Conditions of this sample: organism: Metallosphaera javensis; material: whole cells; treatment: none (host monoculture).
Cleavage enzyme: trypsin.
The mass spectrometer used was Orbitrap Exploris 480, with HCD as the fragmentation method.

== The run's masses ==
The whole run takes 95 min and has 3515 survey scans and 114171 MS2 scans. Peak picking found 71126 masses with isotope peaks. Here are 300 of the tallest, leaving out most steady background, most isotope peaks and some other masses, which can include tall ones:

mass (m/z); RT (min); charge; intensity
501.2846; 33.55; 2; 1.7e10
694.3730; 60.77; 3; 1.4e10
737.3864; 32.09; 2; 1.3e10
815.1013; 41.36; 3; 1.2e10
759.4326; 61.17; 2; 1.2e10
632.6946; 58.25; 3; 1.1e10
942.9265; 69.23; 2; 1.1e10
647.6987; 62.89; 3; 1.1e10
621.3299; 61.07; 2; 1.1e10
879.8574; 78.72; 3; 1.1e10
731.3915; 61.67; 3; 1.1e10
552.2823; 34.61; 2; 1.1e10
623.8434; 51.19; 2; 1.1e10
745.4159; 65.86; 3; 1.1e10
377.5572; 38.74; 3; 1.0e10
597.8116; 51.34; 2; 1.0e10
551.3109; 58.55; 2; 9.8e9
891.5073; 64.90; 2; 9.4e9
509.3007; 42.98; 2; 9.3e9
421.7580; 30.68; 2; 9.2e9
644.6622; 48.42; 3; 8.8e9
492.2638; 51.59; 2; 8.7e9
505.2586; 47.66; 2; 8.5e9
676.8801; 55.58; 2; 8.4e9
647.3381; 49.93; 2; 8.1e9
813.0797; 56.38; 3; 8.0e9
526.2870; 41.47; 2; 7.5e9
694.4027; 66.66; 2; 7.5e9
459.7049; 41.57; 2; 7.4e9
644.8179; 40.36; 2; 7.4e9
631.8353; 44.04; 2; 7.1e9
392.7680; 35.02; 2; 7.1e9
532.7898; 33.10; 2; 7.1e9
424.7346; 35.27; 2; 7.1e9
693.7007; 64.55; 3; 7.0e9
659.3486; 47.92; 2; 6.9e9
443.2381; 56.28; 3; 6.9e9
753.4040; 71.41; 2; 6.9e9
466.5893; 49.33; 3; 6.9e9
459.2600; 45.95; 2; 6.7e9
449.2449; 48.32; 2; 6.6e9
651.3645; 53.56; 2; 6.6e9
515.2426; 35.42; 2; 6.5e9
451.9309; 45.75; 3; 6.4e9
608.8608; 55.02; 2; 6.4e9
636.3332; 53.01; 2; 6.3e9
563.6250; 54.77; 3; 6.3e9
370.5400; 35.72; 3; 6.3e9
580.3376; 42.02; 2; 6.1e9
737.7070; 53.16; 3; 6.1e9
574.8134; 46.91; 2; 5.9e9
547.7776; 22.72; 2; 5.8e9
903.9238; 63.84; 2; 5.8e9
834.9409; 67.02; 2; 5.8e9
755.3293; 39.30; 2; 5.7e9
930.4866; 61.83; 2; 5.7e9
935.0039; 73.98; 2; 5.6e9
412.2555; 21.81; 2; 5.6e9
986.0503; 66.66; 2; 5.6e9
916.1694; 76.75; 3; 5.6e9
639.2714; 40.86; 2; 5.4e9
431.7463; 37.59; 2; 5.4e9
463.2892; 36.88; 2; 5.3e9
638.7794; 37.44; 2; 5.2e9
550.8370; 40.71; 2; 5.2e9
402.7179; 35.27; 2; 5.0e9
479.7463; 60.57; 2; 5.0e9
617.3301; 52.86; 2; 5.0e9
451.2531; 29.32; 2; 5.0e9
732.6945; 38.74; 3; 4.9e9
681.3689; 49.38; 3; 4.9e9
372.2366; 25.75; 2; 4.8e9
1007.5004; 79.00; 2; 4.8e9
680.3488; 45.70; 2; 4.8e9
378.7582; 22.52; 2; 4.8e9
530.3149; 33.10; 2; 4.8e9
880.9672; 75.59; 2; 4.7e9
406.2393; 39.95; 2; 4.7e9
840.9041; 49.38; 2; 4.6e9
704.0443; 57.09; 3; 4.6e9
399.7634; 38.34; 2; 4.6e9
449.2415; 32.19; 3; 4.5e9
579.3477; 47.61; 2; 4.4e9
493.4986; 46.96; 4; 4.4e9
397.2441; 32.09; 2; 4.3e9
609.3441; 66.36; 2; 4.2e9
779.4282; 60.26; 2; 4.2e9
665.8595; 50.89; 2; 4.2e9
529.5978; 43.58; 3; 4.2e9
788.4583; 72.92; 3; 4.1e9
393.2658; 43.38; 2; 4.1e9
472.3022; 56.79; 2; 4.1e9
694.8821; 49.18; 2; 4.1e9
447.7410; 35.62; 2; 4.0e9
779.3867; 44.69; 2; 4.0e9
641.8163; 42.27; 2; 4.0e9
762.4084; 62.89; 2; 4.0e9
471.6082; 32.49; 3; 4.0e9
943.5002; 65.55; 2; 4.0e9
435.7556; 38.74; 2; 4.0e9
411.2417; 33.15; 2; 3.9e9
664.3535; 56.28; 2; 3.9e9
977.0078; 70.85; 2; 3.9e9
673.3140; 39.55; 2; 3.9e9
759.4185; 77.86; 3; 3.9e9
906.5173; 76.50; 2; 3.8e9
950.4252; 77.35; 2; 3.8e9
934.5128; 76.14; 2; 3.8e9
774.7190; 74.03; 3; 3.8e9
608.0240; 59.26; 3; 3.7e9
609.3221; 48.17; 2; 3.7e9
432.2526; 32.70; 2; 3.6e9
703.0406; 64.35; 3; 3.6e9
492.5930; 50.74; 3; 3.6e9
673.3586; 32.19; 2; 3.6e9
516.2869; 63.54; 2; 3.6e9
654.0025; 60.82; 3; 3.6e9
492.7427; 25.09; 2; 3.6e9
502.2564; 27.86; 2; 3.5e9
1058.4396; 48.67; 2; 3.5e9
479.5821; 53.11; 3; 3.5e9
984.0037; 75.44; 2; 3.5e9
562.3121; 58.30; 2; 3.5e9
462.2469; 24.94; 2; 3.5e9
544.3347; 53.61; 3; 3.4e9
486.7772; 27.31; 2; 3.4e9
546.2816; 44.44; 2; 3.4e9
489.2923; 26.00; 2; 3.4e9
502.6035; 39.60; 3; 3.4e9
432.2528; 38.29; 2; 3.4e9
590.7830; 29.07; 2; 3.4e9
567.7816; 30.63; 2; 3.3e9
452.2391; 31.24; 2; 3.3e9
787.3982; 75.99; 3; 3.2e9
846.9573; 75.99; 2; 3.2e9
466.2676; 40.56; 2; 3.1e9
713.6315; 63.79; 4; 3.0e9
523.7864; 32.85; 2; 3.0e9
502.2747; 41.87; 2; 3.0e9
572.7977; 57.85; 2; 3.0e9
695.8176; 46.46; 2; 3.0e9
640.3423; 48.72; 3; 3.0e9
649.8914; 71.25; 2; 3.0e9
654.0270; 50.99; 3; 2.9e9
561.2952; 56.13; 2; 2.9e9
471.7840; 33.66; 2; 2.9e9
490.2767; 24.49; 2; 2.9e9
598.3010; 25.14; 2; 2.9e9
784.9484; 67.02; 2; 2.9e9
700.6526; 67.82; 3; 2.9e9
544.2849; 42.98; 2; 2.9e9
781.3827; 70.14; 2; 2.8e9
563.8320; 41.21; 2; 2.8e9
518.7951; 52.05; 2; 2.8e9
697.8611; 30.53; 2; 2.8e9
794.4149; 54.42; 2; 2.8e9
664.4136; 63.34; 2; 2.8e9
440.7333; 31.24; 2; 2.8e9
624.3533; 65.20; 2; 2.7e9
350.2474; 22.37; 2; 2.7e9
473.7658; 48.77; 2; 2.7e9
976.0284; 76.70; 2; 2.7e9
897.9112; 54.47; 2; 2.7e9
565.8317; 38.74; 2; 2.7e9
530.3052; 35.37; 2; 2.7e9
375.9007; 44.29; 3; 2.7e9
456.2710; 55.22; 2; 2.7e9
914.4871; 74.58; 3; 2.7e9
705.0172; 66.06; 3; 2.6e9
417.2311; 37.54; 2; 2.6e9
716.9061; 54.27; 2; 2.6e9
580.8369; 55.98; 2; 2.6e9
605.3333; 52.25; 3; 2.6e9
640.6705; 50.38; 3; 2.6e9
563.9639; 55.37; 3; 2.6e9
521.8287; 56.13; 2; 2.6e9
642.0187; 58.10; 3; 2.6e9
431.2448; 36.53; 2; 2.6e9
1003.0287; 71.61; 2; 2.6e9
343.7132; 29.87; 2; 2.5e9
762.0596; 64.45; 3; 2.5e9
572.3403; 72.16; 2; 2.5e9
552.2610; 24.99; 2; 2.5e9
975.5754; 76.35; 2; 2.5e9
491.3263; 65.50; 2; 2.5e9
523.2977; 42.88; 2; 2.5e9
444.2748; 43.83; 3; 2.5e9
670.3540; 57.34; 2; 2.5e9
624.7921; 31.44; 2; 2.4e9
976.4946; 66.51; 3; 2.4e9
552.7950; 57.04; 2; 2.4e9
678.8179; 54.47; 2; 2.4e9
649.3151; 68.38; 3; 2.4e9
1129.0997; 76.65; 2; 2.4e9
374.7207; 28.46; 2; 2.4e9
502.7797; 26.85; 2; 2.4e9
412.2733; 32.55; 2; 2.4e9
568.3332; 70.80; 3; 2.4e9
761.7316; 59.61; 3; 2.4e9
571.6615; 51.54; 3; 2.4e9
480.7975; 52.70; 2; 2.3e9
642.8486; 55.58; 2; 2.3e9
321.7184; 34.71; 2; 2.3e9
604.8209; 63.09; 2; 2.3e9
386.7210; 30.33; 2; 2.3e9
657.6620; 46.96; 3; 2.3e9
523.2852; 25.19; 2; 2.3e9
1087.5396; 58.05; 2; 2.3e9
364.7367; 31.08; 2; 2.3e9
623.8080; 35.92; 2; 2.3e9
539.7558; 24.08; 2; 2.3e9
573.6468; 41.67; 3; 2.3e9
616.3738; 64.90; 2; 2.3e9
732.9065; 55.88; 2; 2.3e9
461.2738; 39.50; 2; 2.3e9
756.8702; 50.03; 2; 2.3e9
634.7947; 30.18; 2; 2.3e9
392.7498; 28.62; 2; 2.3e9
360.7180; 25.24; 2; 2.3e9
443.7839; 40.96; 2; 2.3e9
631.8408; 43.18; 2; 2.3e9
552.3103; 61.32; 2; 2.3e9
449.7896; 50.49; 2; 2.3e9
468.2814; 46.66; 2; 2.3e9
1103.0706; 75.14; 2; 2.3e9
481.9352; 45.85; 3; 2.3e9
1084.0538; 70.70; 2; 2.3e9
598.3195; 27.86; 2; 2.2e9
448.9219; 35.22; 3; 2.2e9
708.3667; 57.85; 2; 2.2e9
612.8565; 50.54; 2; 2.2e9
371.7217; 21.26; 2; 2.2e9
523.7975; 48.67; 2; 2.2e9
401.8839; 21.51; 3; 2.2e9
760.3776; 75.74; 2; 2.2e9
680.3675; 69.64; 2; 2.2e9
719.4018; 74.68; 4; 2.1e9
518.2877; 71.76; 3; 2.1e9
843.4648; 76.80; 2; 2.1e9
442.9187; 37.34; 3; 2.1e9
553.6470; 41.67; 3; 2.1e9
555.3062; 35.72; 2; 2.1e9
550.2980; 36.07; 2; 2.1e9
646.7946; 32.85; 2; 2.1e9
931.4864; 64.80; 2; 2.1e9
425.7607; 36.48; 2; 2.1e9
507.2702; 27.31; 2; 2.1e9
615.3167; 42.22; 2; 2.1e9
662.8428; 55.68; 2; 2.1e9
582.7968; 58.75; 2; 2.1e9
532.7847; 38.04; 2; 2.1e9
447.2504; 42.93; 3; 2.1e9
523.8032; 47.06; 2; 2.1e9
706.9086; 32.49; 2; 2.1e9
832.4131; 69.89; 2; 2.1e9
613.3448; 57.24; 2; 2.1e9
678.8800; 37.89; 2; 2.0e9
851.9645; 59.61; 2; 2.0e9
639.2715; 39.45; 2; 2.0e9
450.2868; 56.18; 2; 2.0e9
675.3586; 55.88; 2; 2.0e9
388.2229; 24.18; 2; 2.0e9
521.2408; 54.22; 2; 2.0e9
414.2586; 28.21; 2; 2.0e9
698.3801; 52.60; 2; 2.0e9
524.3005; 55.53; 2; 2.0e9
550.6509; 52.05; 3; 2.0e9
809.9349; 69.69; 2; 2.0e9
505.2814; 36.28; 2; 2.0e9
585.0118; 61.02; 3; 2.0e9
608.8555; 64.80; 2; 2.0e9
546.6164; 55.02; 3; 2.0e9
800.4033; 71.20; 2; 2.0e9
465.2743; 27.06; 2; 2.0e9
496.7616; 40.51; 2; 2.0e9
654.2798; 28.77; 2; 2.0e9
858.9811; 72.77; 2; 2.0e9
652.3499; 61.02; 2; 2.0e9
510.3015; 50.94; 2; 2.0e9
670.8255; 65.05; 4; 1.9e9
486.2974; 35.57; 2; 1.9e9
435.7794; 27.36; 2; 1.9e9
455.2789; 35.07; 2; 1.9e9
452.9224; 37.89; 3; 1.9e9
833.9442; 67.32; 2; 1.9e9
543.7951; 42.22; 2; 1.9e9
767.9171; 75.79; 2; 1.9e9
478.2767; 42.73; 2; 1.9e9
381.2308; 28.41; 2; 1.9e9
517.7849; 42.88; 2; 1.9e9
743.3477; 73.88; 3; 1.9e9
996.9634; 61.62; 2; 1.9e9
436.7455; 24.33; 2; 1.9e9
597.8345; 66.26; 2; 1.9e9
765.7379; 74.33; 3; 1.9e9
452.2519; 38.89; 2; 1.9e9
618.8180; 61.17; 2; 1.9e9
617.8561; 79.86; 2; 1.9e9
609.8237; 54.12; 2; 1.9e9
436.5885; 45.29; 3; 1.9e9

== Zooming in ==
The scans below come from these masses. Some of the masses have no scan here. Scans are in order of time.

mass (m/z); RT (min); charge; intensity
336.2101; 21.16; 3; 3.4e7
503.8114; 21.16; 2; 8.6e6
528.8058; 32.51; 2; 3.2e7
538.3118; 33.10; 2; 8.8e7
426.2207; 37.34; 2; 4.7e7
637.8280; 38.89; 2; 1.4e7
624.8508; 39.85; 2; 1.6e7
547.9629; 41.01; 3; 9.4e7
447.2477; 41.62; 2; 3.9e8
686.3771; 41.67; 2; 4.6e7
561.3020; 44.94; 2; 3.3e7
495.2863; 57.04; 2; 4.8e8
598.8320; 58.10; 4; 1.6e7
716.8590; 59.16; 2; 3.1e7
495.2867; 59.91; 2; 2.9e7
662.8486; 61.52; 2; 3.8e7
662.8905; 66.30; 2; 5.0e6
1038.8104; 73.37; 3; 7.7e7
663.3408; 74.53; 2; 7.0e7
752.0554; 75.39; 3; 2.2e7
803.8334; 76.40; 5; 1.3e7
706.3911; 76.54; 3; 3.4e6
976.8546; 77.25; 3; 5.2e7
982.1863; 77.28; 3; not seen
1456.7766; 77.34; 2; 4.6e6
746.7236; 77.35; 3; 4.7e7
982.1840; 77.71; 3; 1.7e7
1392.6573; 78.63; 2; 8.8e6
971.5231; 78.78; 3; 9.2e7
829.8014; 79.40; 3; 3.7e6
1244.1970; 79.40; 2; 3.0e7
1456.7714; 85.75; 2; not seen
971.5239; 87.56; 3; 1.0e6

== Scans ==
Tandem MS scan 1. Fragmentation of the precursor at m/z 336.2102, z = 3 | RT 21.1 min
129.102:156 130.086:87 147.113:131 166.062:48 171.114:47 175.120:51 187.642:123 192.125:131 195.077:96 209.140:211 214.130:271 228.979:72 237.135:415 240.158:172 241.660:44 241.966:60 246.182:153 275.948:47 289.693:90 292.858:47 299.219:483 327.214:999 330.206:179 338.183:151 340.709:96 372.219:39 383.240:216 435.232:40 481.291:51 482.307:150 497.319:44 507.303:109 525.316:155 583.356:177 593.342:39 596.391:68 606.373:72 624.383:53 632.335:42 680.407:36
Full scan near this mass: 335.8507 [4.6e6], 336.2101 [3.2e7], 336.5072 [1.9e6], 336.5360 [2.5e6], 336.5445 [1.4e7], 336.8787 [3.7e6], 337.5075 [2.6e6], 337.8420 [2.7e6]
Fragment ions:
- 147.113: y1
- 246.182: y2
- 383.240: y3
- 192.125: y3^2
- 482.307: y4
- 241.660: y4^2
- 583.356: y5
- 680.407: y6
- 340.709: y6^2
- 214.130: b2
- 327.214: b3
- 525.316: b5
- 624.383: b6
- 129.102: y1-H2O
- 130.086: y1-NH3
- 507.303: b5-H2O
- 606.373: b6-H2O
- 372.219: b7-H2O^2
- 299.219: a3
- 497.319: a5
- 596.391: a6
- 330.206: p-H2O^3
- 171.114: int. GI
- 209.140: int. VH-CO
- 237.135: int. VH
- 338.183: int. TVH
- 435.232: int. PTVH
Ranked matches: {"RGIPTVHVK": "80%", "RGLPTVHVK": "20%"}

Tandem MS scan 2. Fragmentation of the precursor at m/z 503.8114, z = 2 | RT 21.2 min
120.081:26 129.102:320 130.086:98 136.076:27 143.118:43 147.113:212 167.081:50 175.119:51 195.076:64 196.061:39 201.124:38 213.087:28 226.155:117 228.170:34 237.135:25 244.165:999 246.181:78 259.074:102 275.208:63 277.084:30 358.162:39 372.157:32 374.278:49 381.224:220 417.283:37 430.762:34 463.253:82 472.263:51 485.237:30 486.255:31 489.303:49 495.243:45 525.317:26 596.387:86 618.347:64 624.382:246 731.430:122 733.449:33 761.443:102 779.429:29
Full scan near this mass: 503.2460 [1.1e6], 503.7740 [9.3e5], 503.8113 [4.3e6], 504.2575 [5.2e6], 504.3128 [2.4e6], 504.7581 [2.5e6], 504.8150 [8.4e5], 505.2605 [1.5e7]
Fragment ions:
- 147.113: y1
- 246.181: y2
- 525.317: b5
- 624.382: b6
- 761.443: b7
- 381.224: b7^2
- 430.762: b8^2
- 129.102: y1-H2O
- 130.086: y1-NH3
- 228.170: y2-H2O
- 596.387: a6
- 733.449: a7
Ranked matches: {"RGIPTVHVK": "75%", "RGLPTVHVK": "20%"}

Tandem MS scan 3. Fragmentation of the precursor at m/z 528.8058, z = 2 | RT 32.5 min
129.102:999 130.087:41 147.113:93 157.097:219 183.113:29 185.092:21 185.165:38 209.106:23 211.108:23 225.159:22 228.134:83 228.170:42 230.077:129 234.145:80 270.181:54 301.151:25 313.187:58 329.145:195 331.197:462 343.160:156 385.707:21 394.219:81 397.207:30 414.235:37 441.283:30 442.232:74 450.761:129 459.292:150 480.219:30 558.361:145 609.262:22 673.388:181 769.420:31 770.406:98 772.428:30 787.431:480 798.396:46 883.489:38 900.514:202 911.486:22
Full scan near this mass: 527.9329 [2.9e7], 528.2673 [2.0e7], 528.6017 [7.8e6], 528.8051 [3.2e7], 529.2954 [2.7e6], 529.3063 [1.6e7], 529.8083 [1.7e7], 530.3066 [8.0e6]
Fragment ions:
- 147.113: y1
- 234.145: y2
- 331.197: y3
- 459.292: y4
- 558.361: y5
- 673.388: y6
- 787.431: y7
- 394.219: y7^2
- 900.514: y8
- 450.761: y8^2
- 157.097: b2
- 270.181: b3
- 130.087: y1-NH3
- 313.187: y3-H2O
- 441.283: y4-H2O
- 769.420: y7-H2O
- 770.406: y7-NH3
- 385.707: y7-NH3^2
- 883.489: y8-NH3
- 129.102: a2
- 185.092: int. PS
- 228.134: int. IN
- 228.170: int. VK
- 230.077: int. ND
- 329.145: int. NDV
- 343.160: int. IND
- 442.232: int. VIND
Ranked matches: {"GVINDVKPSK": "99%"}

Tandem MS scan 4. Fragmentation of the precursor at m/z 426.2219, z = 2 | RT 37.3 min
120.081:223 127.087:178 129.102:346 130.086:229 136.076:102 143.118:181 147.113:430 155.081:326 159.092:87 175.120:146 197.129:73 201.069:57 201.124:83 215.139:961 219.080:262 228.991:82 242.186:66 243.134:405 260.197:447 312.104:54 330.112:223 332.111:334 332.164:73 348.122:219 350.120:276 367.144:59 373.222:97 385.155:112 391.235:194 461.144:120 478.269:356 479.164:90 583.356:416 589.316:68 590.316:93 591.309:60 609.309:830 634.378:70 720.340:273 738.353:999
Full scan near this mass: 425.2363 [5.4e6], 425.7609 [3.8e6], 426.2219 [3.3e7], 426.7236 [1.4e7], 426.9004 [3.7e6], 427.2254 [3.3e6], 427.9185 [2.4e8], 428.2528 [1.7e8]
Fragment ions:
- 147.113: y1
- 260.197: y2
- 391.235: y3
- 738.353: y6
- 201.124: b2
- 332.164: b3
- 129.102: y1-H2O
- 130.086: y1-NH3
- 242.186: y2-H2O
- 720.340: y6-H2O
- 330.112: int. SME-H2O
- 348.122: int. SME
- 479.164: int. SMEM
Ranked matches: {"ISMEMLK": "90%"}

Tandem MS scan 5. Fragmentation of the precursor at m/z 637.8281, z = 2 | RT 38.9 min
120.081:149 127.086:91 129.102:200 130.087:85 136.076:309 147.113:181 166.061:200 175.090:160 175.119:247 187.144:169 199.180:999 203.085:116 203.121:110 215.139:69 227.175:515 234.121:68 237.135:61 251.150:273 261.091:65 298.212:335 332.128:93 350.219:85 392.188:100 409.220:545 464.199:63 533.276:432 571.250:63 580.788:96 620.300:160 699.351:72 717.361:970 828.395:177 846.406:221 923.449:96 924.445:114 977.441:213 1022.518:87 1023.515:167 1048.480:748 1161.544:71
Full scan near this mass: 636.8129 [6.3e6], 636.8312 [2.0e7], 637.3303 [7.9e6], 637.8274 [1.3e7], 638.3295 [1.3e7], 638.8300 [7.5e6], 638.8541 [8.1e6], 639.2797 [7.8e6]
Fragment ions:
- 147.113: y1
- 533.276: y5
- 620.300: y6
- 717.361: y7
- 846.406: y8
- 977.441: y9
- 1048.480: y10
- 227.175: b2
- 298.212: b3
- 129.102: y1-H2O
- 130.087: y1-NH3
- 699.351: y7-H2O
- 828.395: y8-H2O
- 199.180: a2
- 175.090: int. AM-CO
- 203.085: int. AM
- 261.091: int. ME
- 332.128: int. AME
- 571.250: int. PSPSAM
Ranked matches: {"IIAMEPSPSAMK": "99%"}

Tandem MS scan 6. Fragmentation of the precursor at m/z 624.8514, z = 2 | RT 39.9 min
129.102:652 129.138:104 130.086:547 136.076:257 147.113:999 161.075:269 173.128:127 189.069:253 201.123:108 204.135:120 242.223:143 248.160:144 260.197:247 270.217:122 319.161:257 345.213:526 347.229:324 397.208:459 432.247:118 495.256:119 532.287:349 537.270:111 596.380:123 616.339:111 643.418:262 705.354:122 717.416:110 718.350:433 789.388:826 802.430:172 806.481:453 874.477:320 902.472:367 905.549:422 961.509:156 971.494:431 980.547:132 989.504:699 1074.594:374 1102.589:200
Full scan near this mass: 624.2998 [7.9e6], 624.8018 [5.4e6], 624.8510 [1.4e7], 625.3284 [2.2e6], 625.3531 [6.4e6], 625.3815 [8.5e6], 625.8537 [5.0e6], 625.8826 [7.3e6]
Fragment ions:
- 147.113: y1
- 260.197: y2
- 347.229: y3
- 717.416: y7
- 532.287: b4
- 718.350: b6
- 789.388: b7
- 902.472: b8
- 989.504: b9
- 495.256: b9^2
- 1102.589: b10
- 129.102: y1-H2O
- 130.086: y1-NH3
- 971.494: b9-H2O
- 874.477: a8
- 961.509: a9
- 1074.594: a10
- 616.339: p-NH3^2
- 173.128: int. IS-CO
- 201.123: int. IS
Ranked matches: {"RFLDGEAISIK": "99%"}

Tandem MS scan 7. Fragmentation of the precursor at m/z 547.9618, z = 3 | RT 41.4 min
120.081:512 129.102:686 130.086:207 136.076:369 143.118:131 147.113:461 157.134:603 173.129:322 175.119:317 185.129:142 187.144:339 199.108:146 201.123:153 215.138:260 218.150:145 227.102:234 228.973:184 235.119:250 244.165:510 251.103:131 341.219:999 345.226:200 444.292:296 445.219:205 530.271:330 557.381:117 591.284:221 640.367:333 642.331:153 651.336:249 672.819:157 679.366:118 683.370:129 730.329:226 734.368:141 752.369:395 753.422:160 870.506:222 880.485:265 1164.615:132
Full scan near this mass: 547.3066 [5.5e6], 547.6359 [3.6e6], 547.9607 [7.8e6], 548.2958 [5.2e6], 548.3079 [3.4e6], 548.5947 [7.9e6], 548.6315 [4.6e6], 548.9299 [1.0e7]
Fragment ions:
- 147.113: y1
- 244.165: y2
- 341.219: y3
- 640.367: y6
- 235.119: b2
- 752.369: b6
- 445.219: b7^2
- 530.271: b9^2
- 651.336: b11^2
- 129.102: y1-H2O
- 130.086: y1-NH3
- 734.368: b6-H2O
- 642.331: b11-H2O^2
- 199.108: int. PE-CO
- 227.102: int. PE
- 120.081: F immonium
Ranked matches: {"HPELFQHLGIEPPK": "99%"}

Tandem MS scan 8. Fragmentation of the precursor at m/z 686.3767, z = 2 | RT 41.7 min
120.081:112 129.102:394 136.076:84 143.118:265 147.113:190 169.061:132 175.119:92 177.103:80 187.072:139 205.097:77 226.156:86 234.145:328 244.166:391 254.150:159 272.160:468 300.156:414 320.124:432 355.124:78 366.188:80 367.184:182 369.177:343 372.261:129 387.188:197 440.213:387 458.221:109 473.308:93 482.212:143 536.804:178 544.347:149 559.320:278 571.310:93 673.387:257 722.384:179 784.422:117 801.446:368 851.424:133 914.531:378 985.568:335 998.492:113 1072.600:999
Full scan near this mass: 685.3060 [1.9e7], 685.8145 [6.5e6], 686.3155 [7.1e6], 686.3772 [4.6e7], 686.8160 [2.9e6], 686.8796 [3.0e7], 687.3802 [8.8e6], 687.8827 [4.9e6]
Fragment ions:
- 147.113: y1
- 234.145: y2
- 985.568: y9
- 1072.600: y10
- 536.804: y10^2
- 300.156: b3
- 387.188: b4
- 129.102: y1-H2O
- 369.177: b4-H2O
- 143.118: a2
- 272.160: a3
- 169.061: int. GE-H2O
- 187.072: int. GE
Ranked matches: {"LGESDKANILPSK": "45%"}

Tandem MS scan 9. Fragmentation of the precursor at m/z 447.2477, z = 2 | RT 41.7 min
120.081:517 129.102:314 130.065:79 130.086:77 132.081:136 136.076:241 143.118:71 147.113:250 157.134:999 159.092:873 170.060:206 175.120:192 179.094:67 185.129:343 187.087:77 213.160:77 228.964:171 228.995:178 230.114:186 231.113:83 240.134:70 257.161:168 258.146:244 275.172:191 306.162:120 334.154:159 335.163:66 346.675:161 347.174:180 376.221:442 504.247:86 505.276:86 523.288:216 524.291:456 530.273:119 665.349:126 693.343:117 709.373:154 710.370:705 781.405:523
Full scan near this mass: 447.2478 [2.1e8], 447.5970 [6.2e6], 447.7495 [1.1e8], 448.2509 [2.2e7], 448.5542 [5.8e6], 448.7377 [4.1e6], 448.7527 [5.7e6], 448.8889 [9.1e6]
Fragment ions:
- 147.113: y1
- 275.172: y2
- 376.221: y3
- 523.288: y4
- 709.373: y5
- 185.129: b2
- 129.102: y1-H2O
- 130.086: y1-NH3
- 257.161: y2-H2O
- 258.146: y2-NH3
- 505.276: y4-H2O
- 346.675: y5-NH3^2
- 157.134: a2
- 230.114: int. TQ
- 306.162: int. WF-CO
- 334.154: int. WF
- 120.081: F immonium
- 159.092: W immonium
Ranked matches: {"LAWFTQK": "90%"}

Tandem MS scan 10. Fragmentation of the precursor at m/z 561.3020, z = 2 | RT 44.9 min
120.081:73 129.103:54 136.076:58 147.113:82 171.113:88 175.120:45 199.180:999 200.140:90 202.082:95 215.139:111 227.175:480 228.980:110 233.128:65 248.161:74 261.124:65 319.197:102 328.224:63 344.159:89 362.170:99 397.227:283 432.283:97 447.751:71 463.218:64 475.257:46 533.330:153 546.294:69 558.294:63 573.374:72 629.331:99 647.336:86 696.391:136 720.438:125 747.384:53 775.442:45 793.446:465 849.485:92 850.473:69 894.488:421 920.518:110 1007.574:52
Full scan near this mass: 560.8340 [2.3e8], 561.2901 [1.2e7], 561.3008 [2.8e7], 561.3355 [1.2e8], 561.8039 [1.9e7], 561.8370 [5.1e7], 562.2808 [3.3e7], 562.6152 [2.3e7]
Fragment ions:
- 175.120: y1
- 573.374: y5
- 720.438: y6
- 849.485: y7
- 920.518: y8
- 202.082: b2
- 120.081: F immonium
Ranked matches: {"NSAEFAITIR": "90%"}
Another precursor seems to contribute: IITPYTLATK (2+, m/z 560.83): y1 147.113, b2 227.175, y2 248.161, y3 319.197, b3 328.224, y4 432.283, y5 533.330, y6 696.391, y7 793.446, y8 894.488, y9 1007.574

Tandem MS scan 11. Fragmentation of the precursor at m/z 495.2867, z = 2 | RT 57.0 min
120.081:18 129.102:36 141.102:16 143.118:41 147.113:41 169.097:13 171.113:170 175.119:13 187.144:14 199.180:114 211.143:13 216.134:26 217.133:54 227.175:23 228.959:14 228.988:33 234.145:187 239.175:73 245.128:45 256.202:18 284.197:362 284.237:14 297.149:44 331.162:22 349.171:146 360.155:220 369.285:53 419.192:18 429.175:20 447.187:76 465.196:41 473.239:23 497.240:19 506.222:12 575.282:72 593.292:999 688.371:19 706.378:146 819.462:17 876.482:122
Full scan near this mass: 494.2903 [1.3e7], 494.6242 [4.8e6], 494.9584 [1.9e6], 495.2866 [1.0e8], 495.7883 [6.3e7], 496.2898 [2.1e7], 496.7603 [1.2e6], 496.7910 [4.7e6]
Fragment ions:
- 147.113: y1
- 234.145: y2
- 349.171: y3
- 593.292: y5
- 297.149: y5^2
- 706.378: y6
- 819.462: y7
- 876.482: y8
- 171.113: b2
- 284.197: b3
- 129.102: y1-H2O
- 216.134: y2-H2O
- 331.162: y3-H2O
- 575.282: y5-H2O
- 688.371: y6-H2O
- 143.118: a2
- 256.202: a3
- 199.180: int. LI-CO
- 211.143: int. IP
- 217.133: int. PF-CO
- 227.175: int. LI
- 245.128: int. PF
- 360.155: int. PFD
- 447.187: int. PFDS
- 473.239: int. IPFD
- 120.081: F immonium
Ranked matches: {"LGLIPFDSK": "99%"}

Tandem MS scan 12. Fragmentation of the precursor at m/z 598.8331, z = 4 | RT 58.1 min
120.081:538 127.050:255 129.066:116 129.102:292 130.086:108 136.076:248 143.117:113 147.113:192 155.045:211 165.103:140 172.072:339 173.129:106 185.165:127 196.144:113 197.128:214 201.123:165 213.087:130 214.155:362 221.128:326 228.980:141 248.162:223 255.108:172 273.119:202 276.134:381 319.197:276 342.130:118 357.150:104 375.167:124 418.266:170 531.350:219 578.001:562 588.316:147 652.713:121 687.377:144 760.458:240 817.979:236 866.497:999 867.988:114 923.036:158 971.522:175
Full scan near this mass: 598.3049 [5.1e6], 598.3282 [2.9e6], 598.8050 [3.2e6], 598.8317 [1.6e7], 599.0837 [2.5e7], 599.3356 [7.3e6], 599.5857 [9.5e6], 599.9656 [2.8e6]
Fragment ions:
- 147.113: y1
- 248.162: y2
- 319.197: y3
- 418.266: y4
- 531.350: y5
- 760.458: y13^2
- 817.979: y14^2
- 866.497: y15^2
- 578.001: y15^3
- 923.036: y16^2
- 172.072: b2
- 273.119: b3
- 129.102: y1-H2O
- 130.086: y1-NH3
- 201.123: y4-NH3^2
- 155.045: b2-NH3
- 255.108: b3-H2O
- 213.087: int. PD
- 276.134: int. FQ
- 342.130: int. PDE
- 120.081: F immonium
- 136.076: Y immonium
Ranked matches: {"GNTFQIPDELVKDK[+14.0157]YVLVATK": "30%", "GNTFQIPDELVK[+14.0157]DKYVLVATK": "30%", "GNTFQIPDELVKD[+14.0157]KYVLVATK": "15%", "GNTFQIPDE[+14.0157]LVKDKYVLVATK": "10%"}

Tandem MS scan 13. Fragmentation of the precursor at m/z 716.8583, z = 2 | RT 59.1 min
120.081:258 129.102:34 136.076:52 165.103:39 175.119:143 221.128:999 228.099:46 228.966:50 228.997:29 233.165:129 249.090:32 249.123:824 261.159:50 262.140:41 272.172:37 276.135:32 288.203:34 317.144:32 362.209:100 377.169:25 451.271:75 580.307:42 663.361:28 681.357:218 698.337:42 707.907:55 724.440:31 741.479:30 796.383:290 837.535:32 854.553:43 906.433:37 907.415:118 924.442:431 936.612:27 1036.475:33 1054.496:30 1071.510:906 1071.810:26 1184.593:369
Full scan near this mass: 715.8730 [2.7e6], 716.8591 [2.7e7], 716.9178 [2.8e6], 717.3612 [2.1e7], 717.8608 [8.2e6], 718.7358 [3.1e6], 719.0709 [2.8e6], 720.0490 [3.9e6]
Fragment ions:
- 175.119: y1
- 288.203: y2
- 451.271: y3
- 580.307: y4
- 681.357: y5
- 796.383: y6
- 924.442: y7
- 1071.510: y8
- 1184.593: y9
- 249.123: b2
- 362.209: b3
- 906.433: y7-H2O
- 907.415: y7-NH3
- 221.128: a2
- 233.165: int. FI-CO
- 261.159: int. FI
- 276.135: int. FQ
- 120.081: F immonium
- 136.076: Y immonium
Ranked matches: {"TFIFQDTEYIR": "99%"}

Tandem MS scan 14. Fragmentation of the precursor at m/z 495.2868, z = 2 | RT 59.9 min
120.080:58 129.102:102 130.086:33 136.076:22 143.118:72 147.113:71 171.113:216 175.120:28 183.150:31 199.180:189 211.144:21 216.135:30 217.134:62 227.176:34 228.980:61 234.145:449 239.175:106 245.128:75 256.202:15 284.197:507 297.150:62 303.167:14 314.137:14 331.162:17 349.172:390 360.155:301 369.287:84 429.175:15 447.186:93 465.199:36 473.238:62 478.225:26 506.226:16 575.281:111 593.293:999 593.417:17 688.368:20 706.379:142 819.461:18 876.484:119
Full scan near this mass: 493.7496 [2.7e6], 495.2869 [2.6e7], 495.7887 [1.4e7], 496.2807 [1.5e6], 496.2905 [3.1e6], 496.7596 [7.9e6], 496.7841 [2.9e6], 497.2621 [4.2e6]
Same precursor as scan 11, but 3 min later. Recurring here: that scan's y1, y2, y3, y5, y5^2, y6, y7 and y8.
Fragment ions:
- 147.113: y1
- 234.145: y2
- 349.172: y3
- 593.293: y5
- 297.150: y5^2
- 706.379: y6
- 819.461: y7
- 876.484: y8
- 171.113: b2
- 284.197: b3
- 129.102: y1-H2O
- 130.086: y1-NH3
- 216.135: y2-H2O
- 331.162: y3-H2O
- 478.225: y4-H2O
- 575.281: y5-H2O
- 688.368: y6-H2O
- 143.118: a2
- 256.202: a3
- 183.150: int. IP-CO
- 199.180: int. LI-CO
- 211.144: int. IP
- 217.134: int. PF-CO
- 227.176: int. LI
- 245.128: int. PF
- 360.155: int. PFD
- 447.186: int. PFDS
- 473.238: int. IPFD
- 120.080: F immonium
Ranked matches: {"LGLIPFDSK": "99%"}

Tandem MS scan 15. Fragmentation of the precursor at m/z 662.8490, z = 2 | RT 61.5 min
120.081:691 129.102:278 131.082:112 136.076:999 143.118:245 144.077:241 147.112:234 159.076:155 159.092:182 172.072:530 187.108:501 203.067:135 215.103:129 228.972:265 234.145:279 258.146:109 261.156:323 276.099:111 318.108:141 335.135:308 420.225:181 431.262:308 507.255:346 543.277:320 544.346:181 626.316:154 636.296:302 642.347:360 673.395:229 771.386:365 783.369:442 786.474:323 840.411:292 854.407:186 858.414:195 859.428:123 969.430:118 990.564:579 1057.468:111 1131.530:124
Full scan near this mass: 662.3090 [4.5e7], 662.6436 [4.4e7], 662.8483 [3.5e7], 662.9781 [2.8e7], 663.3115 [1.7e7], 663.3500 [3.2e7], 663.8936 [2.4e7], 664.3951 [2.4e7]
Fragment ions:
- 147.112: y1
- 261.156: y2
- 431.262: y4
- 544.346: y5
- 673.395: y6
- 786.474: y7
- 990.564: y9
- 172.072: b2
- 335.135: b3
- 129.102: y1-H2O
- 318.108: b3-NH3
- 144.077: a2
- 120.081: F immonium
- 136.076: Y immonium
Ranked matches: {"NGYGFLELGLNK": "99%"}

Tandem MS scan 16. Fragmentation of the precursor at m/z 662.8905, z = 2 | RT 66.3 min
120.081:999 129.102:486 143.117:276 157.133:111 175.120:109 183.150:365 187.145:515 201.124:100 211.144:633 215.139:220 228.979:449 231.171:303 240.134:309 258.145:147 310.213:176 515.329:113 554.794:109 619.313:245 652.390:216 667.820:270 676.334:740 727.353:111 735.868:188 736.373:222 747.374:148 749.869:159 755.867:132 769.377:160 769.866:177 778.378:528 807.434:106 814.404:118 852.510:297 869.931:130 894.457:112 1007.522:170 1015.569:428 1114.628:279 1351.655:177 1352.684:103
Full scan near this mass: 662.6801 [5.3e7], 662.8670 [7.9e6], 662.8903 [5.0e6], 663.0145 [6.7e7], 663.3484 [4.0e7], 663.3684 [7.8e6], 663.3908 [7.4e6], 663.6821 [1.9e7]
Fragment ions:
- 175.120: y1
- 515.329: y4
- 652.390: y5
- 852.510: y7
- 1015.569: y8
- 1114.628: y9
- 211.144: b2
- 310.213: b3
- 183.150: a2
Ranked matches: {"PLVYTVHLLNR": "99%"}

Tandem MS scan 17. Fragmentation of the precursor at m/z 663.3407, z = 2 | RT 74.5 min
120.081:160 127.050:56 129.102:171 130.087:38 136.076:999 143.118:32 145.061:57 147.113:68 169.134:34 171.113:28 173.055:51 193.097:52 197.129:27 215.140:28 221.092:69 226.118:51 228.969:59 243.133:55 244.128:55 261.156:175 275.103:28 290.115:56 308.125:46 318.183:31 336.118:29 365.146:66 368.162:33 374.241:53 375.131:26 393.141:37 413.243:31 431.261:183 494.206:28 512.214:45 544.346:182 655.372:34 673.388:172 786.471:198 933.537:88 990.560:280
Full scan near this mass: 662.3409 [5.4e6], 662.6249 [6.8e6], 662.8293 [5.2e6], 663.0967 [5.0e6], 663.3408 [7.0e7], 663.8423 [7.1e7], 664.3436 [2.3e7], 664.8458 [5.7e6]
Against scan 15, the neutral mass is about 0.98 Da heavier. The peaks in common include that scan's y1, y2, y4, y5, y6, y7 and y9. Moved by the same mass: that scan's b2 to 173.055, b3 to 336.118.
Fragment ions:
- 147.113: y1
- 261.156: y2
- 374.241: y3
- 431.261: y4
- 544.346: y5
- 673.388: y6
- 786.471: y7
- 933.537: y8
- 990.560: y9
- 173.055: b2
- 336.118: b3
- 393.141: b4
- 129.102: y1-H2O
- 130.087: y1-NH3
- 244.128: y2-NH3
- 655.372: y6-H2O
- 375.131: b4-H2O
- 145.061: a2
- 308.125: a3
- 365.146: a4
- 143.118: int. LG-CO
- 171.113: int. LG
- 193.097: int. GY-CO
- 215.140: int. LE-CO
- 221.092: int. GY
- 243.133: int. LE
- 318.183: int. GFL
- 368.162: int. YGF
- 120.081: F immonium
- 136.076: Y immonium
Ranked matches: {"N[+0.9840]GYGFLELGLNK": "98%"}

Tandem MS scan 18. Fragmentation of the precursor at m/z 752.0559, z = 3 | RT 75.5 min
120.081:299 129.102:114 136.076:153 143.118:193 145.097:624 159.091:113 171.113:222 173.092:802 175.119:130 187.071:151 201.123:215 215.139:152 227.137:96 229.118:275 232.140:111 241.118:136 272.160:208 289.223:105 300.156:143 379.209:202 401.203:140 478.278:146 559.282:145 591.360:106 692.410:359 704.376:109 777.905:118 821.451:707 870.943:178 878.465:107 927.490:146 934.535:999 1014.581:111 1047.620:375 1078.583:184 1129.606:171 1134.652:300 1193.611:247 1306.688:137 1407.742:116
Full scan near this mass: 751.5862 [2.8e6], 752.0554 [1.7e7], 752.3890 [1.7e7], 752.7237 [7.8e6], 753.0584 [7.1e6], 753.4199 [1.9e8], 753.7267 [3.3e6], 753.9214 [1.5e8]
Fragment ions:
- 1078.583: y9
- 1193.611: y10
- 1306.688: y11
- 1407.742: y12
- 704.376: y12^2
- 777.905: y13^2
- 870.943: y15^2
- 927.490: y16^2
- 173.092: b2
- 272.160: b3
- 401.203: b4
- 129.102: y1-H2O
- 1014.581: y9-CH4SO
- 1129.606: y10-CH4SO
- 145.097: a2
- 300.156: int. AVE
- 120.081: F immonium
Ranked matches: {"TAVELGEFTLDTLM[+15.9949]EALEKK": "90%"}

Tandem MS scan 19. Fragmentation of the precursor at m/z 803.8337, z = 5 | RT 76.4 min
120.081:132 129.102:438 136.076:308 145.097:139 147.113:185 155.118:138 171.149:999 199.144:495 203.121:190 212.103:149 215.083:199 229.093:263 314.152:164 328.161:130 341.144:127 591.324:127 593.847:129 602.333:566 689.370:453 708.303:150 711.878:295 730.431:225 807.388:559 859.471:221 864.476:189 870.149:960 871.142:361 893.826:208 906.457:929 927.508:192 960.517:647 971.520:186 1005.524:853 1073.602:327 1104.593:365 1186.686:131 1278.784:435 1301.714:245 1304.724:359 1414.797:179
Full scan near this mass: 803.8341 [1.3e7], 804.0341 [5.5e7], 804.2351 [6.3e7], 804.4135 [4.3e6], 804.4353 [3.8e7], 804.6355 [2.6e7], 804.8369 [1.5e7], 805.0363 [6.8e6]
Fragment ions:
- 147.113: y1
- 602.333: y5
- 730.431: y6
- 859.471: y7
- 960.517: y8
- 1073.602: y9
- 1186.686: y10
- 593.847: y10^2
- 1301.714: y11
- 1414.797: y12
- 1304.724: y22^2
- 870.149: y22^3
- 893.826: y23^3
- 927.508: y24^3
- 199.144: b2
- 807.388: b7
- 906.457: b8
- 1005.524: b9
- 1104.593: b10
- 129.102: y1-H2O
- 171.149: a2
- 212.103: int. PN
- 341.144: int. PNE
- 136.076: Y immonium
Ranked matches: {"VVYSDKDVVVMTAPNEEELKQILLDLLTEKPMNLK": "99%"}

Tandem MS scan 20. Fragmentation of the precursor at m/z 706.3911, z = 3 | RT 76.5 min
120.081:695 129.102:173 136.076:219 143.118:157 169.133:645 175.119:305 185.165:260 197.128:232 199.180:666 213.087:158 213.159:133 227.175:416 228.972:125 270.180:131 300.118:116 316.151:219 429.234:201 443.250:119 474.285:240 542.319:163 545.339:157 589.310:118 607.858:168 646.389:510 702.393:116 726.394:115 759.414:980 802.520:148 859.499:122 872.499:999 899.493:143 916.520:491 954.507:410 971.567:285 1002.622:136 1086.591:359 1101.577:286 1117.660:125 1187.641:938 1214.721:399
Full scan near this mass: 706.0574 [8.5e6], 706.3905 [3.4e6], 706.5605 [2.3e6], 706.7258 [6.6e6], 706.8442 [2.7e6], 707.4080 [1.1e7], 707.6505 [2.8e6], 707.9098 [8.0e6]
Fragment ions:
- 175.119: y1
- 545.339: y5
- 646.389: y6
- 859.499: y8
- 916.520: y9
- 954.507: b8
- 1101.577: b9
- 899.493: y9-NH3
- 120.081: F immonium
Ranked matches: {"LDIRVPMEFVGNVTAVLSR as its M+1 isotope": "90%"}

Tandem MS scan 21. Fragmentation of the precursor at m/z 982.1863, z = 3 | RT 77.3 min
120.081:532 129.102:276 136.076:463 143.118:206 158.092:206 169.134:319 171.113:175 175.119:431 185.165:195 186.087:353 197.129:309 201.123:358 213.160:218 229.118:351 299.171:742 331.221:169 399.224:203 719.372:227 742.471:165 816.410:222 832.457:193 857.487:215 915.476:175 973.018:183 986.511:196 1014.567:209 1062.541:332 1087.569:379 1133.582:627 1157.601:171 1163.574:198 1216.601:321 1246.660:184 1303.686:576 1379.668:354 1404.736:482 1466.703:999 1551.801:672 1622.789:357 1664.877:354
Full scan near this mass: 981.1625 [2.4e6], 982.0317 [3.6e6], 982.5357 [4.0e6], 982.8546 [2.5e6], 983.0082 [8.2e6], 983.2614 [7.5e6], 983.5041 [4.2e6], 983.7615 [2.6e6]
Fragment ions: nothing assigned
Ranked matches: unknown

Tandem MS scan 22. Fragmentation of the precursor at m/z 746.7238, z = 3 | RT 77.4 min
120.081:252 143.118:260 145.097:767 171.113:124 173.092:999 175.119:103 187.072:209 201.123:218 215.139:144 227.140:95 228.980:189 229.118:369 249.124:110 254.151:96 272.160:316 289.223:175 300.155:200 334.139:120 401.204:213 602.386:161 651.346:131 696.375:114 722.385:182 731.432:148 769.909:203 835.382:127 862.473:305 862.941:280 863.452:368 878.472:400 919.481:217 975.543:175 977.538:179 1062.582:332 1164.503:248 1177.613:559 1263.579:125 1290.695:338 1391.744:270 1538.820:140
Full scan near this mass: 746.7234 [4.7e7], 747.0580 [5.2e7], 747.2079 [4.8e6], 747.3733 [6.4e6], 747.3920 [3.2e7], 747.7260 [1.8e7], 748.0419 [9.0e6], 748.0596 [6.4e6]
Against scan 18, the neutral mass is about 16.00 Da lighter. The peaks in common include that scan's b2, b3 and b4. Shifted by that mass, divided by the ion's charge: that scan's y9 to 1062.582, y10 to 1177.613, y11 to 1290.695, y12 to 1391.744, y12^2 to 696.375.
Fragment ions:
- 1062.582: y9
- 1177.613: y10
- 1290.695: y11
- 1391.744: y12
- 696.375: y12^2
- 1538.820: y13
- 769.909: y13^2
- 862.941: y15^2
- 919.481: y16^2
- 173.092: b2
- 272.160: b3
- 401.204: b4
- 254.151: b3-H2O
- 145.097: a2
- 143.118: int. AV-CO
- 171.113: int. AV
- 187.072: int. GE
- 201.123: int. VE-CO
- 215.139: int. TL
- 229.118: int. VE
- 249.124: int. FT
- 300.155: int. AVE
- 334.139: int. GEF
- 120.081: F immonium
Ranked matches: {"TAVELGEFTLDTLMEALEKK": "90%"}

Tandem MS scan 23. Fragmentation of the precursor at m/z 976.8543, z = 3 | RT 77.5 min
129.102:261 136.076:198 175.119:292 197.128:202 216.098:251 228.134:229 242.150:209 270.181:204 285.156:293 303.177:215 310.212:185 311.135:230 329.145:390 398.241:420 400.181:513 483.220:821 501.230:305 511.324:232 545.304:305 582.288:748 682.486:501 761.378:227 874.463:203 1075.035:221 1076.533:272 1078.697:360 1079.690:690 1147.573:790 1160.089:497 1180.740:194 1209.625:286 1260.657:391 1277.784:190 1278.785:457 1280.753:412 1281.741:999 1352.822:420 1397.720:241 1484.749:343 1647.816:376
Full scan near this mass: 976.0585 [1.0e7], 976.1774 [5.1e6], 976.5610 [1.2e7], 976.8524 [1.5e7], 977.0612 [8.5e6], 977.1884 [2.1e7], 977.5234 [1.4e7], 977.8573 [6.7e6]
Fragment ions:
- 175.119: y1
- 303.177: y2
- 545.304: y4
- 761.378: y6
- 874.463: y7
- 1076.533: y8
- 1147.573: y9
- 1260.657: y10
- 1397.720: y11
- 1484.749: y12
- 1647.816: y13
- 1075.035: y18^2
- 1160.089: y20^2
- 1209.625: y21^2
- 270.181: b3
- 398.241: b4
- 511.324: b5
- 1281.741: b13
- 228.134: int. VQ
- 242.150: int. QL
- 285.156: int. GVQ
- 136.076: Y immonium
Ranked matches: {"LGVQLVGLSVDSIYSHIAW[+15.9949]LTDIEQR": "90%"}

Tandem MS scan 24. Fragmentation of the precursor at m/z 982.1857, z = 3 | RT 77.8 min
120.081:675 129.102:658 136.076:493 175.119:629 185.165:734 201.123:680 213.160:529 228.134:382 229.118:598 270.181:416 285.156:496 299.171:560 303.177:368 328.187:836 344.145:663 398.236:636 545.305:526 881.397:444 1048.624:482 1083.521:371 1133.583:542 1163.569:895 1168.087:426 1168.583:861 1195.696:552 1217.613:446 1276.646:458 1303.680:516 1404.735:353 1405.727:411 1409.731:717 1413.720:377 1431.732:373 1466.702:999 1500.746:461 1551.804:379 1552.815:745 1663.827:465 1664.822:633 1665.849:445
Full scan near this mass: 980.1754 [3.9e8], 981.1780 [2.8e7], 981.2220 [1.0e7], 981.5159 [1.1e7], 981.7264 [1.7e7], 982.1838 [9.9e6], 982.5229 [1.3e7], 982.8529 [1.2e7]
Fragment ions:
- 175.119: y1
- 303.177: y2
- 545.305: y4
- 1163.569: y9
- 1276.646: y10
- 1413.720: y11
- 1500.746: y12
- 1663.827: y13
- 1168.087: y20^2
- 1217.613: y21^2
- 270.181: b3
- 398.236: b4
- 285.156: int. GVQ
- 136.076: Y immonium
- 1168.583: y20^2 13C
- 1664.822: y13 13C
Ranked matches: {"LGVQLVGLSVDSIYSHIAW[+31.9898]LTDIEQR": "35%"}

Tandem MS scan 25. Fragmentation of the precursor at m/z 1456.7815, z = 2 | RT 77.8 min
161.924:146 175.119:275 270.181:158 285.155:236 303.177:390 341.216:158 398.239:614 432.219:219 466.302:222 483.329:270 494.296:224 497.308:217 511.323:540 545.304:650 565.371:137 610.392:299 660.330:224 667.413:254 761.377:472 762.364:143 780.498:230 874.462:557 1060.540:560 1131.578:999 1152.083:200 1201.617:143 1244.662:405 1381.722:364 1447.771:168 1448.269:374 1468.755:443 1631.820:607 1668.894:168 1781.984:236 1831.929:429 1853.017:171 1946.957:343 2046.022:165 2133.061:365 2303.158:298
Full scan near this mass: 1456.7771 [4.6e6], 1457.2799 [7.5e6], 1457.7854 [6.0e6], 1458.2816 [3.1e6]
Relative to scan 23, the neutral mass is about 15.99 Da lighter. Recurring here: scan 23's b3, b4, b5, y1, y2, y4, y6 and y7. Shifted by that mass: scan 23's y8 to 1060.540, y9 to 1131.578, y10 to 1244.662, y11 to 1381.722, y12 to 1468.755.
Fragment ions:
- 175.119: y1
- 303.177: y2
- 432.219: y3
- 545.304: y4
- 660.330: y5
- 761.377: y6
- 874.462: y7
- 1060.540: y8
- 1131.578: y9
- 1244.662: y10
- 1381.722: y11
- 1468.755: y12
- 1631.820: y13
- 1831.929: y15
- 1946.957: y16
- 2046.022: y17
- 2133.061: y18
- 2303.158: y20
- 1152.083: y20^2
- 1201.617: y21^2
- 270.181: b3
- 398.239: b4
- 511.323: b5
- 610.392: b6
- 667.413: b7
- 780.498: b8
- 1668.894: b16
- 1781.984: b17
- 1853.017: b18
- 494.296: b5-NH3
- 483.329: a5
- 1447.771: p-H2O^2
- 1448.269: p-NH3^2
- 285.155: int. GVQ
- 341.216: int. VQL
Ranked matches: {"LGVQLVGLSVDSIYSHIAWLTDIEQR": "99%"}

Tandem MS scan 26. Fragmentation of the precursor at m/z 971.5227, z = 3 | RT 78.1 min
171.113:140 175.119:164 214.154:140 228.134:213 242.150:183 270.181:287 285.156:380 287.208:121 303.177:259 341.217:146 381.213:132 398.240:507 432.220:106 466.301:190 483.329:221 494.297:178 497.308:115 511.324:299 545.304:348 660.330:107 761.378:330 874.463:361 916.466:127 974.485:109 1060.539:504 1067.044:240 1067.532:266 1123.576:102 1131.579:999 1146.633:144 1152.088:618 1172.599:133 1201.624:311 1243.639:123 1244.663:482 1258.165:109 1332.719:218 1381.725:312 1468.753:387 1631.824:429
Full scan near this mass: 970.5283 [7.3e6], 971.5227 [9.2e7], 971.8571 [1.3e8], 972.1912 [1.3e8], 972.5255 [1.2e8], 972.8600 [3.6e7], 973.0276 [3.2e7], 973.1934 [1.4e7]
The same neutral mass as scan 25, at another charge and at about the same time. Shared peaks include scan 25's y8, y9, y10, y11, y12, y13, y20^2 and y21^2.
Fragment ions:
- 175.119: y1
- 303.177: y2
- 432.220: y3
- 545.304: y4
- 660.330: y5
- 761.378: y6
- 874.463: y7
- 1060.539: y8
- 1131.579: y9
- 1244.663: y10
- 1381.725: y11
- 1468.753: y12
- 1631.824: y13
- 916.466: y15^2
- 1067.044: y18^2
- 1123.576: y19^2
- 1152.088: y20^2
- 1201.624: y21^2
- 1258.165: y22^2
- 171.113: b2
- 270.181: b3
- 398.240: b4
- 511.324: b5
- 381.213: b4-NH3
- 494.297: b5-NH3
- 483.329: a5
- 214.154: int. QL-CO
- 228.134: int. VQ
- 242.150: int. QL
- 285.156: int. GVQ
- 341.217: int. VQL
Ranked matches: {"LGVQLVGLSVDSIYSHIAWLTDIEQR": "99%"}

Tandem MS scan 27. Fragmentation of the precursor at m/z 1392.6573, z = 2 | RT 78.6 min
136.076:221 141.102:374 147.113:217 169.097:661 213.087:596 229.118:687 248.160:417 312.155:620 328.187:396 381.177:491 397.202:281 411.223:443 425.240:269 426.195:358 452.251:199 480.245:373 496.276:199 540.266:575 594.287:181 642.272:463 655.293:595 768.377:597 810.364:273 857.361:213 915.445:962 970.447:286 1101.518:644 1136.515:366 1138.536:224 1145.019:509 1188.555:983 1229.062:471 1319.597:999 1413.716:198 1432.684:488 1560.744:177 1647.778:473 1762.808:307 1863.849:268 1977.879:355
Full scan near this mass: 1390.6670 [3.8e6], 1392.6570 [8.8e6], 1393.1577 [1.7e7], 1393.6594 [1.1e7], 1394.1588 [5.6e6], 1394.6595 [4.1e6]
Fragment ions:
- 147.113: y1
- 248.160: y2
- 411.223: y3
- 540.266: y4
- 655.293: y5
- 768.377: y6
- 915.445: y7
- 1101.518: y8
- 1188.555: y9
- 1319.597: y10
- 1432.684: y11
- 1560.744: y12
- 1647.778: y13
- 1762.808: y14
- 1863.849: y15
- 1977.879: y16
- 1145.019: y19^2
- 1229.062: y21^2
- 229.118: b2
- 328.187: b3
- 425.240: b4
- 496.276: b5
- 1136.515: y19-NH3^2
- 141.102: int. PA-CO
- 169.097: int. PA
- 213.087: int. PD
- 312.155: int. DVP
- 381.177: int. PAPD
- 426.195: int. PDVN
- 480.245: int. PAPDV
- 594.287: int. PAPDVN
- 642.272: int. PDVNTD
- 136.076: Y immonium
Ranked matches: {"IDVPAPDVNTDSQIMSWFLDEYTK": "99%"}

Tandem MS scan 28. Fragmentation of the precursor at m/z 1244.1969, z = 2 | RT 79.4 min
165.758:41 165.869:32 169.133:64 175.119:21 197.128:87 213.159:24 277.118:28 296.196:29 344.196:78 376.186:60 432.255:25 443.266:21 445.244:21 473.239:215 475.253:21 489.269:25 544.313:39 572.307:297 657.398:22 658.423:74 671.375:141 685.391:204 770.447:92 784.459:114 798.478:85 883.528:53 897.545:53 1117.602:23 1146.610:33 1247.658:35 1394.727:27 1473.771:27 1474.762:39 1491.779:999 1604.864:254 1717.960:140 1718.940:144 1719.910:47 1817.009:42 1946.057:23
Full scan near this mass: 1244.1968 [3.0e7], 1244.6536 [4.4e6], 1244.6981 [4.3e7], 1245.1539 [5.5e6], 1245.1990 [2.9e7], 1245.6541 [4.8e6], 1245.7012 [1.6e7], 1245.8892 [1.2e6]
Fragment ions:
- 175.119: y1
- 432.255: y4
- 658.423: y6
- 1146.610: y11
- 1247.658: y12
- 1394.727: y13
- 1491.779: y14
- 1604.864: y15
- 1717.960: y16
- 1817.009: y17
- 1946.057: y18
- 296.196: b3
- 671.375: b6
- 770.447: b7
- 883.528: b8
- 1473.771: y14-H2O
- 1474.762: y14-NH3
- 169.133: int. VP-CO
- 197.128: int. VP
- 213.159: int. VI
- 277.118: int. FE
- 344.196: int. PVF
- 376.186: int. VFE
- 443.266: int. VPVF
- 473.239: int. PVFE
- 475.253: int. VFEV
- 489.269: int. FEVI
- 572.307: int. PVFEV
- 685.391: int. PVFEVI
Ranked matches: {"VVPVFEVILPFTTNASDIISVAR": "98%"}

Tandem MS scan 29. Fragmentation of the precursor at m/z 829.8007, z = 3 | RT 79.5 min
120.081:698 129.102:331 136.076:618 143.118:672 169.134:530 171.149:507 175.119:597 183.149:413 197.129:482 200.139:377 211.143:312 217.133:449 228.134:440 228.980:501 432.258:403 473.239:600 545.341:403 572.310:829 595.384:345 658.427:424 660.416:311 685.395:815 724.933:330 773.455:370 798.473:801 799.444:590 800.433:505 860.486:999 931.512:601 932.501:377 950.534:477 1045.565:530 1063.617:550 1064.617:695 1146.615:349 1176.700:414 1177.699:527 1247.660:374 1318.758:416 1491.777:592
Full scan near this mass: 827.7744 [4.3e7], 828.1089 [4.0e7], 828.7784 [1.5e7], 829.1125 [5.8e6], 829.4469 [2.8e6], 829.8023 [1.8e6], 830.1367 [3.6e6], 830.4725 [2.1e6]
Same neutral mass as scan 28, at another charge and at about the same time. Shared peaks include scan 28's y1, y4, y6, y11, y12 and y14.
Fragment ions:
- 175.119: y1
- 432.258: y4
- 545.341: y5
- 658.427: y6
- 773.455: y7
- 860.486: y8
- 1045.565: y10
- 1146.615: y11
- 1247.660: y12
- 1491.777: y14
- 171.149: a2
- 473.239: int. PVFE
- 572.310: int. PVFEV
- 685.395: int. PVFEVI
- 120.081: F immonium
Ranked matches: {"VVPVFEVILPFTTNASDIISVAR": "99%"}

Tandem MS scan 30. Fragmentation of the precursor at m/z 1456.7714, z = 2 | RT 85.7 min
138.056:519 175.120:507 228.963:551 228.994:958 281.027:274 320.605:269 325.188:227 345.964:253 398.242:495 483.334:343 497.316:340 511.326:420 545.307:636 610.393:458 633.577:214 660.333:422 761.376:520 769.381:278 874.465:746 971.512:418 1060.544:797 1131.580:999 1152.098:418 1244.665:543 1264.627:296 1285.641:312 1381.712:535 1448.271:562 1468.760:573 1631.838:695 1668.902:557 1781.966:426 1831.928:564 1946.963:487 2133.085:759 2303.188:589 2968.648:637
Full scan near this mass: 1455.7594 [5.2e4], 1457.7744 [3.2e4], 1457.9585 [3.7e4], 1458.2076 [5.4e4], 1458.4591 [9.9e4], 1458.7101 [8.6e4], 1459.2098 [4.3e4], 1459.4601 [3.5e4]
The same neutral mass as scan 26, at another charge, but 8 min later. The peaks in common include that scan's y7, y8, y9, y10, y11, y12, y13 and y20^2.
Fragment ions:
- 175.120: y1
- 545.307: y4
- 660.333: y5
- 761.376: y6
- 874.465: y7
- 1060.544: y8
- 1131.580: y9
- 1244.665: y10
- 1381.712: y11
- 1468.760: y12
- 1631.838: y13
- 1831.928: y15
- 1946.963: y16
- 2133.085: y18
- 2303.188: y20
- 1152.098: y20^2
- 398.242: b4
- 511.326: b5
- 610.393: b6
- 1668.902: b16
- 1781.966: b17
- 483.334: a5
- 1448.271: p-NH3^2
Ranked matches: {"LGVQLVGLSVDSIYSHIAWLTDIEQR": "90%"}

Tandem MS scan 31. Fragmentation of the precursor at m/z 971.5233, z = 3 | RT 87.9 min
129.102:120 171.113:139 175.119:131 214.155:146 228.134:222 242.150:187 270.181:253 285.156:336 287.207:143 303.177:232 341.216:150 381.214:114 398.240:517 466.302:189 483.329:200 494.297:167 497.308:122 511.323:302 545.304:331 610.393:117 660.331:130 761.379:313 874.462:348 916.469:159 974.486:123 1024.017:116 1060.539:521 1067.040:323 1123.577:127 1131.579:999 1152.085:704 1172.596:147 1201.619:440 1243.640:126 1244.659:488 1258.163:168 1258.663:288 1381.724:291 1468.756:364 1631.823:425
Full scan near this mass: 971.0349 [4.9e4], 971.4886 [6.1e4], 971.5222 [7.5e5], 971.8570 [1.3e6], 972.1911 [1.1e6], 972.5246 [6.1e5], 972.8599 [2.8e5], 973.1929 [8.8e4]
Same neutral mass as scan 25, in a different charge state, but 10 min later. Shared peaks include scan 25's y8, y9, y10, y11, y12, y13, y20^2 and y21^2.
Fragment ions:
- 175.119: y1
- 303.177: y2
- 545.304: y4
- 660.331: y5
- 761.379: y6
- 874.462: y7
- 1060.539: y8
- 1131.579: y9
- 1244.659: y10
- 1381.724: y11
- 1468.756: y12
- 1631.823: y13
- 916.469: y15^2
- 1067.040: y18^2
- 1123.577: y19^2
- 1152.085: y20^2
- 1201.619: y21^2
- 1258.163: y22^2
- 171.113: b2
- 270.181: b3
- 398.240: b4
- 511.323: b5
- 610.393: b6
- 381.214: b4-NH3
- 494.297: b5-NH3
- 483.329: a5
- 214.155: int. QL-CO
- 228.134: int. VQ
- 242.150: int. QL
- 285.156: int. GVQ
- 341.216: int. VQL
- 1258.663: y22^2 13C
Ranked matches: {"LGVQLVGLSVDSIYSHIAWLTDIEQR": "99%"}

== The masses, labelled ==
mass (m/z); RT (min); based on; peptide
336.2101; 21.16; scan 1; RGIPTVHVK (I or L uncertain)
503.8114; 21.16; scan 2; RGIPTVHVK (I or L uncertain)
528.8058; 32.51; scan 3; GVINDVKPSK
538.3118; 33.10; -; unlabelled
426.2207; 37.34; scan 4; ISMEMLK
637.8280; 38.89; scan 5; IIAMEPSPSAMK
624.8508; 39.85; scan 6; RFLDGEAISIK
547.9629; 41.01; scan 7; HPELFQHLGIEPPK
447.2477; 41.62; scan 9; LAWFTQK
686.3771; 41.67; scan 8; LGESDKANILPSK (only a guess)
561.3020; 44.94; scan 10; NSAEFAITIR
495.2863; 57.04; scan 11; LGLIPFDSK
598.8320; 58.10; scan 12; GNTFQIPDELVKDK[+14.0157]YVLVATK (site uncertain)
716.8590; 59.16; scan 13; TFIFQDTEYIR
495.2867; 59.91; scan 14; LGLIPFDSK
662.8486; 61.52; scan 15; NGYGFLELGLNK
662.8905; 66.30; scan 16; PLVYTVHLLNR
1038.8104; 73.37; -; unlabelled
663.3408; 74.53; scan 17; N[+0.9840]GYGFLELGLNK
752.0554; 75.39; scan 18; TAVELGEFTLDTLM[+15.9949]EALEKK
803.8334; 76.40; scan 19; VVYSDKDVVVMTAPNEEELKQILLDLLTEKPMNLK
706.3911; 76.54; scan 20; LDIRVPMEFVGNVTAVLSR as its M+1 isotope
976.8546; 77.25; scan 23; LGVQLVGLSVDSIYSHIAW[+15.9949]LTDIEQR
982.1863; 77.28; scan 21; unlabelled
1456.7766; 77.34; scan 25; LGVQLVGLSVDSIYSHIAWLTDIEQR
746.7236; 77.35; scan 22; TAVELGEFTLDTLMEALEKK
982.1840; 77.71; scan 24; LGVQLVGLSVDSIYSHIAW[+31.9898]LTDIEQR (only a guess)
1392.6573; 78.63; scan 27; IDVPAPDVNTDSQIMSWFLDEYTK
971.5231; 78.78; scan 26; LGVQLVGLSVDSIYSHIAWLTDIEQR
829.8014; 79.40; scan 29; VVPVFEVILPFTTNASDIISVAR
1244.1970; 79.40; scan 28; VVPVFEVILPFTTNASDIISVAR
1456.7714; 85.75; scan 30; LGVQLVGLSVDSIYSHIAWLTDIEQR
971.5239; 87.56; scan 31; LGVQLVGLSVDSIYSHIAWLTDIEQR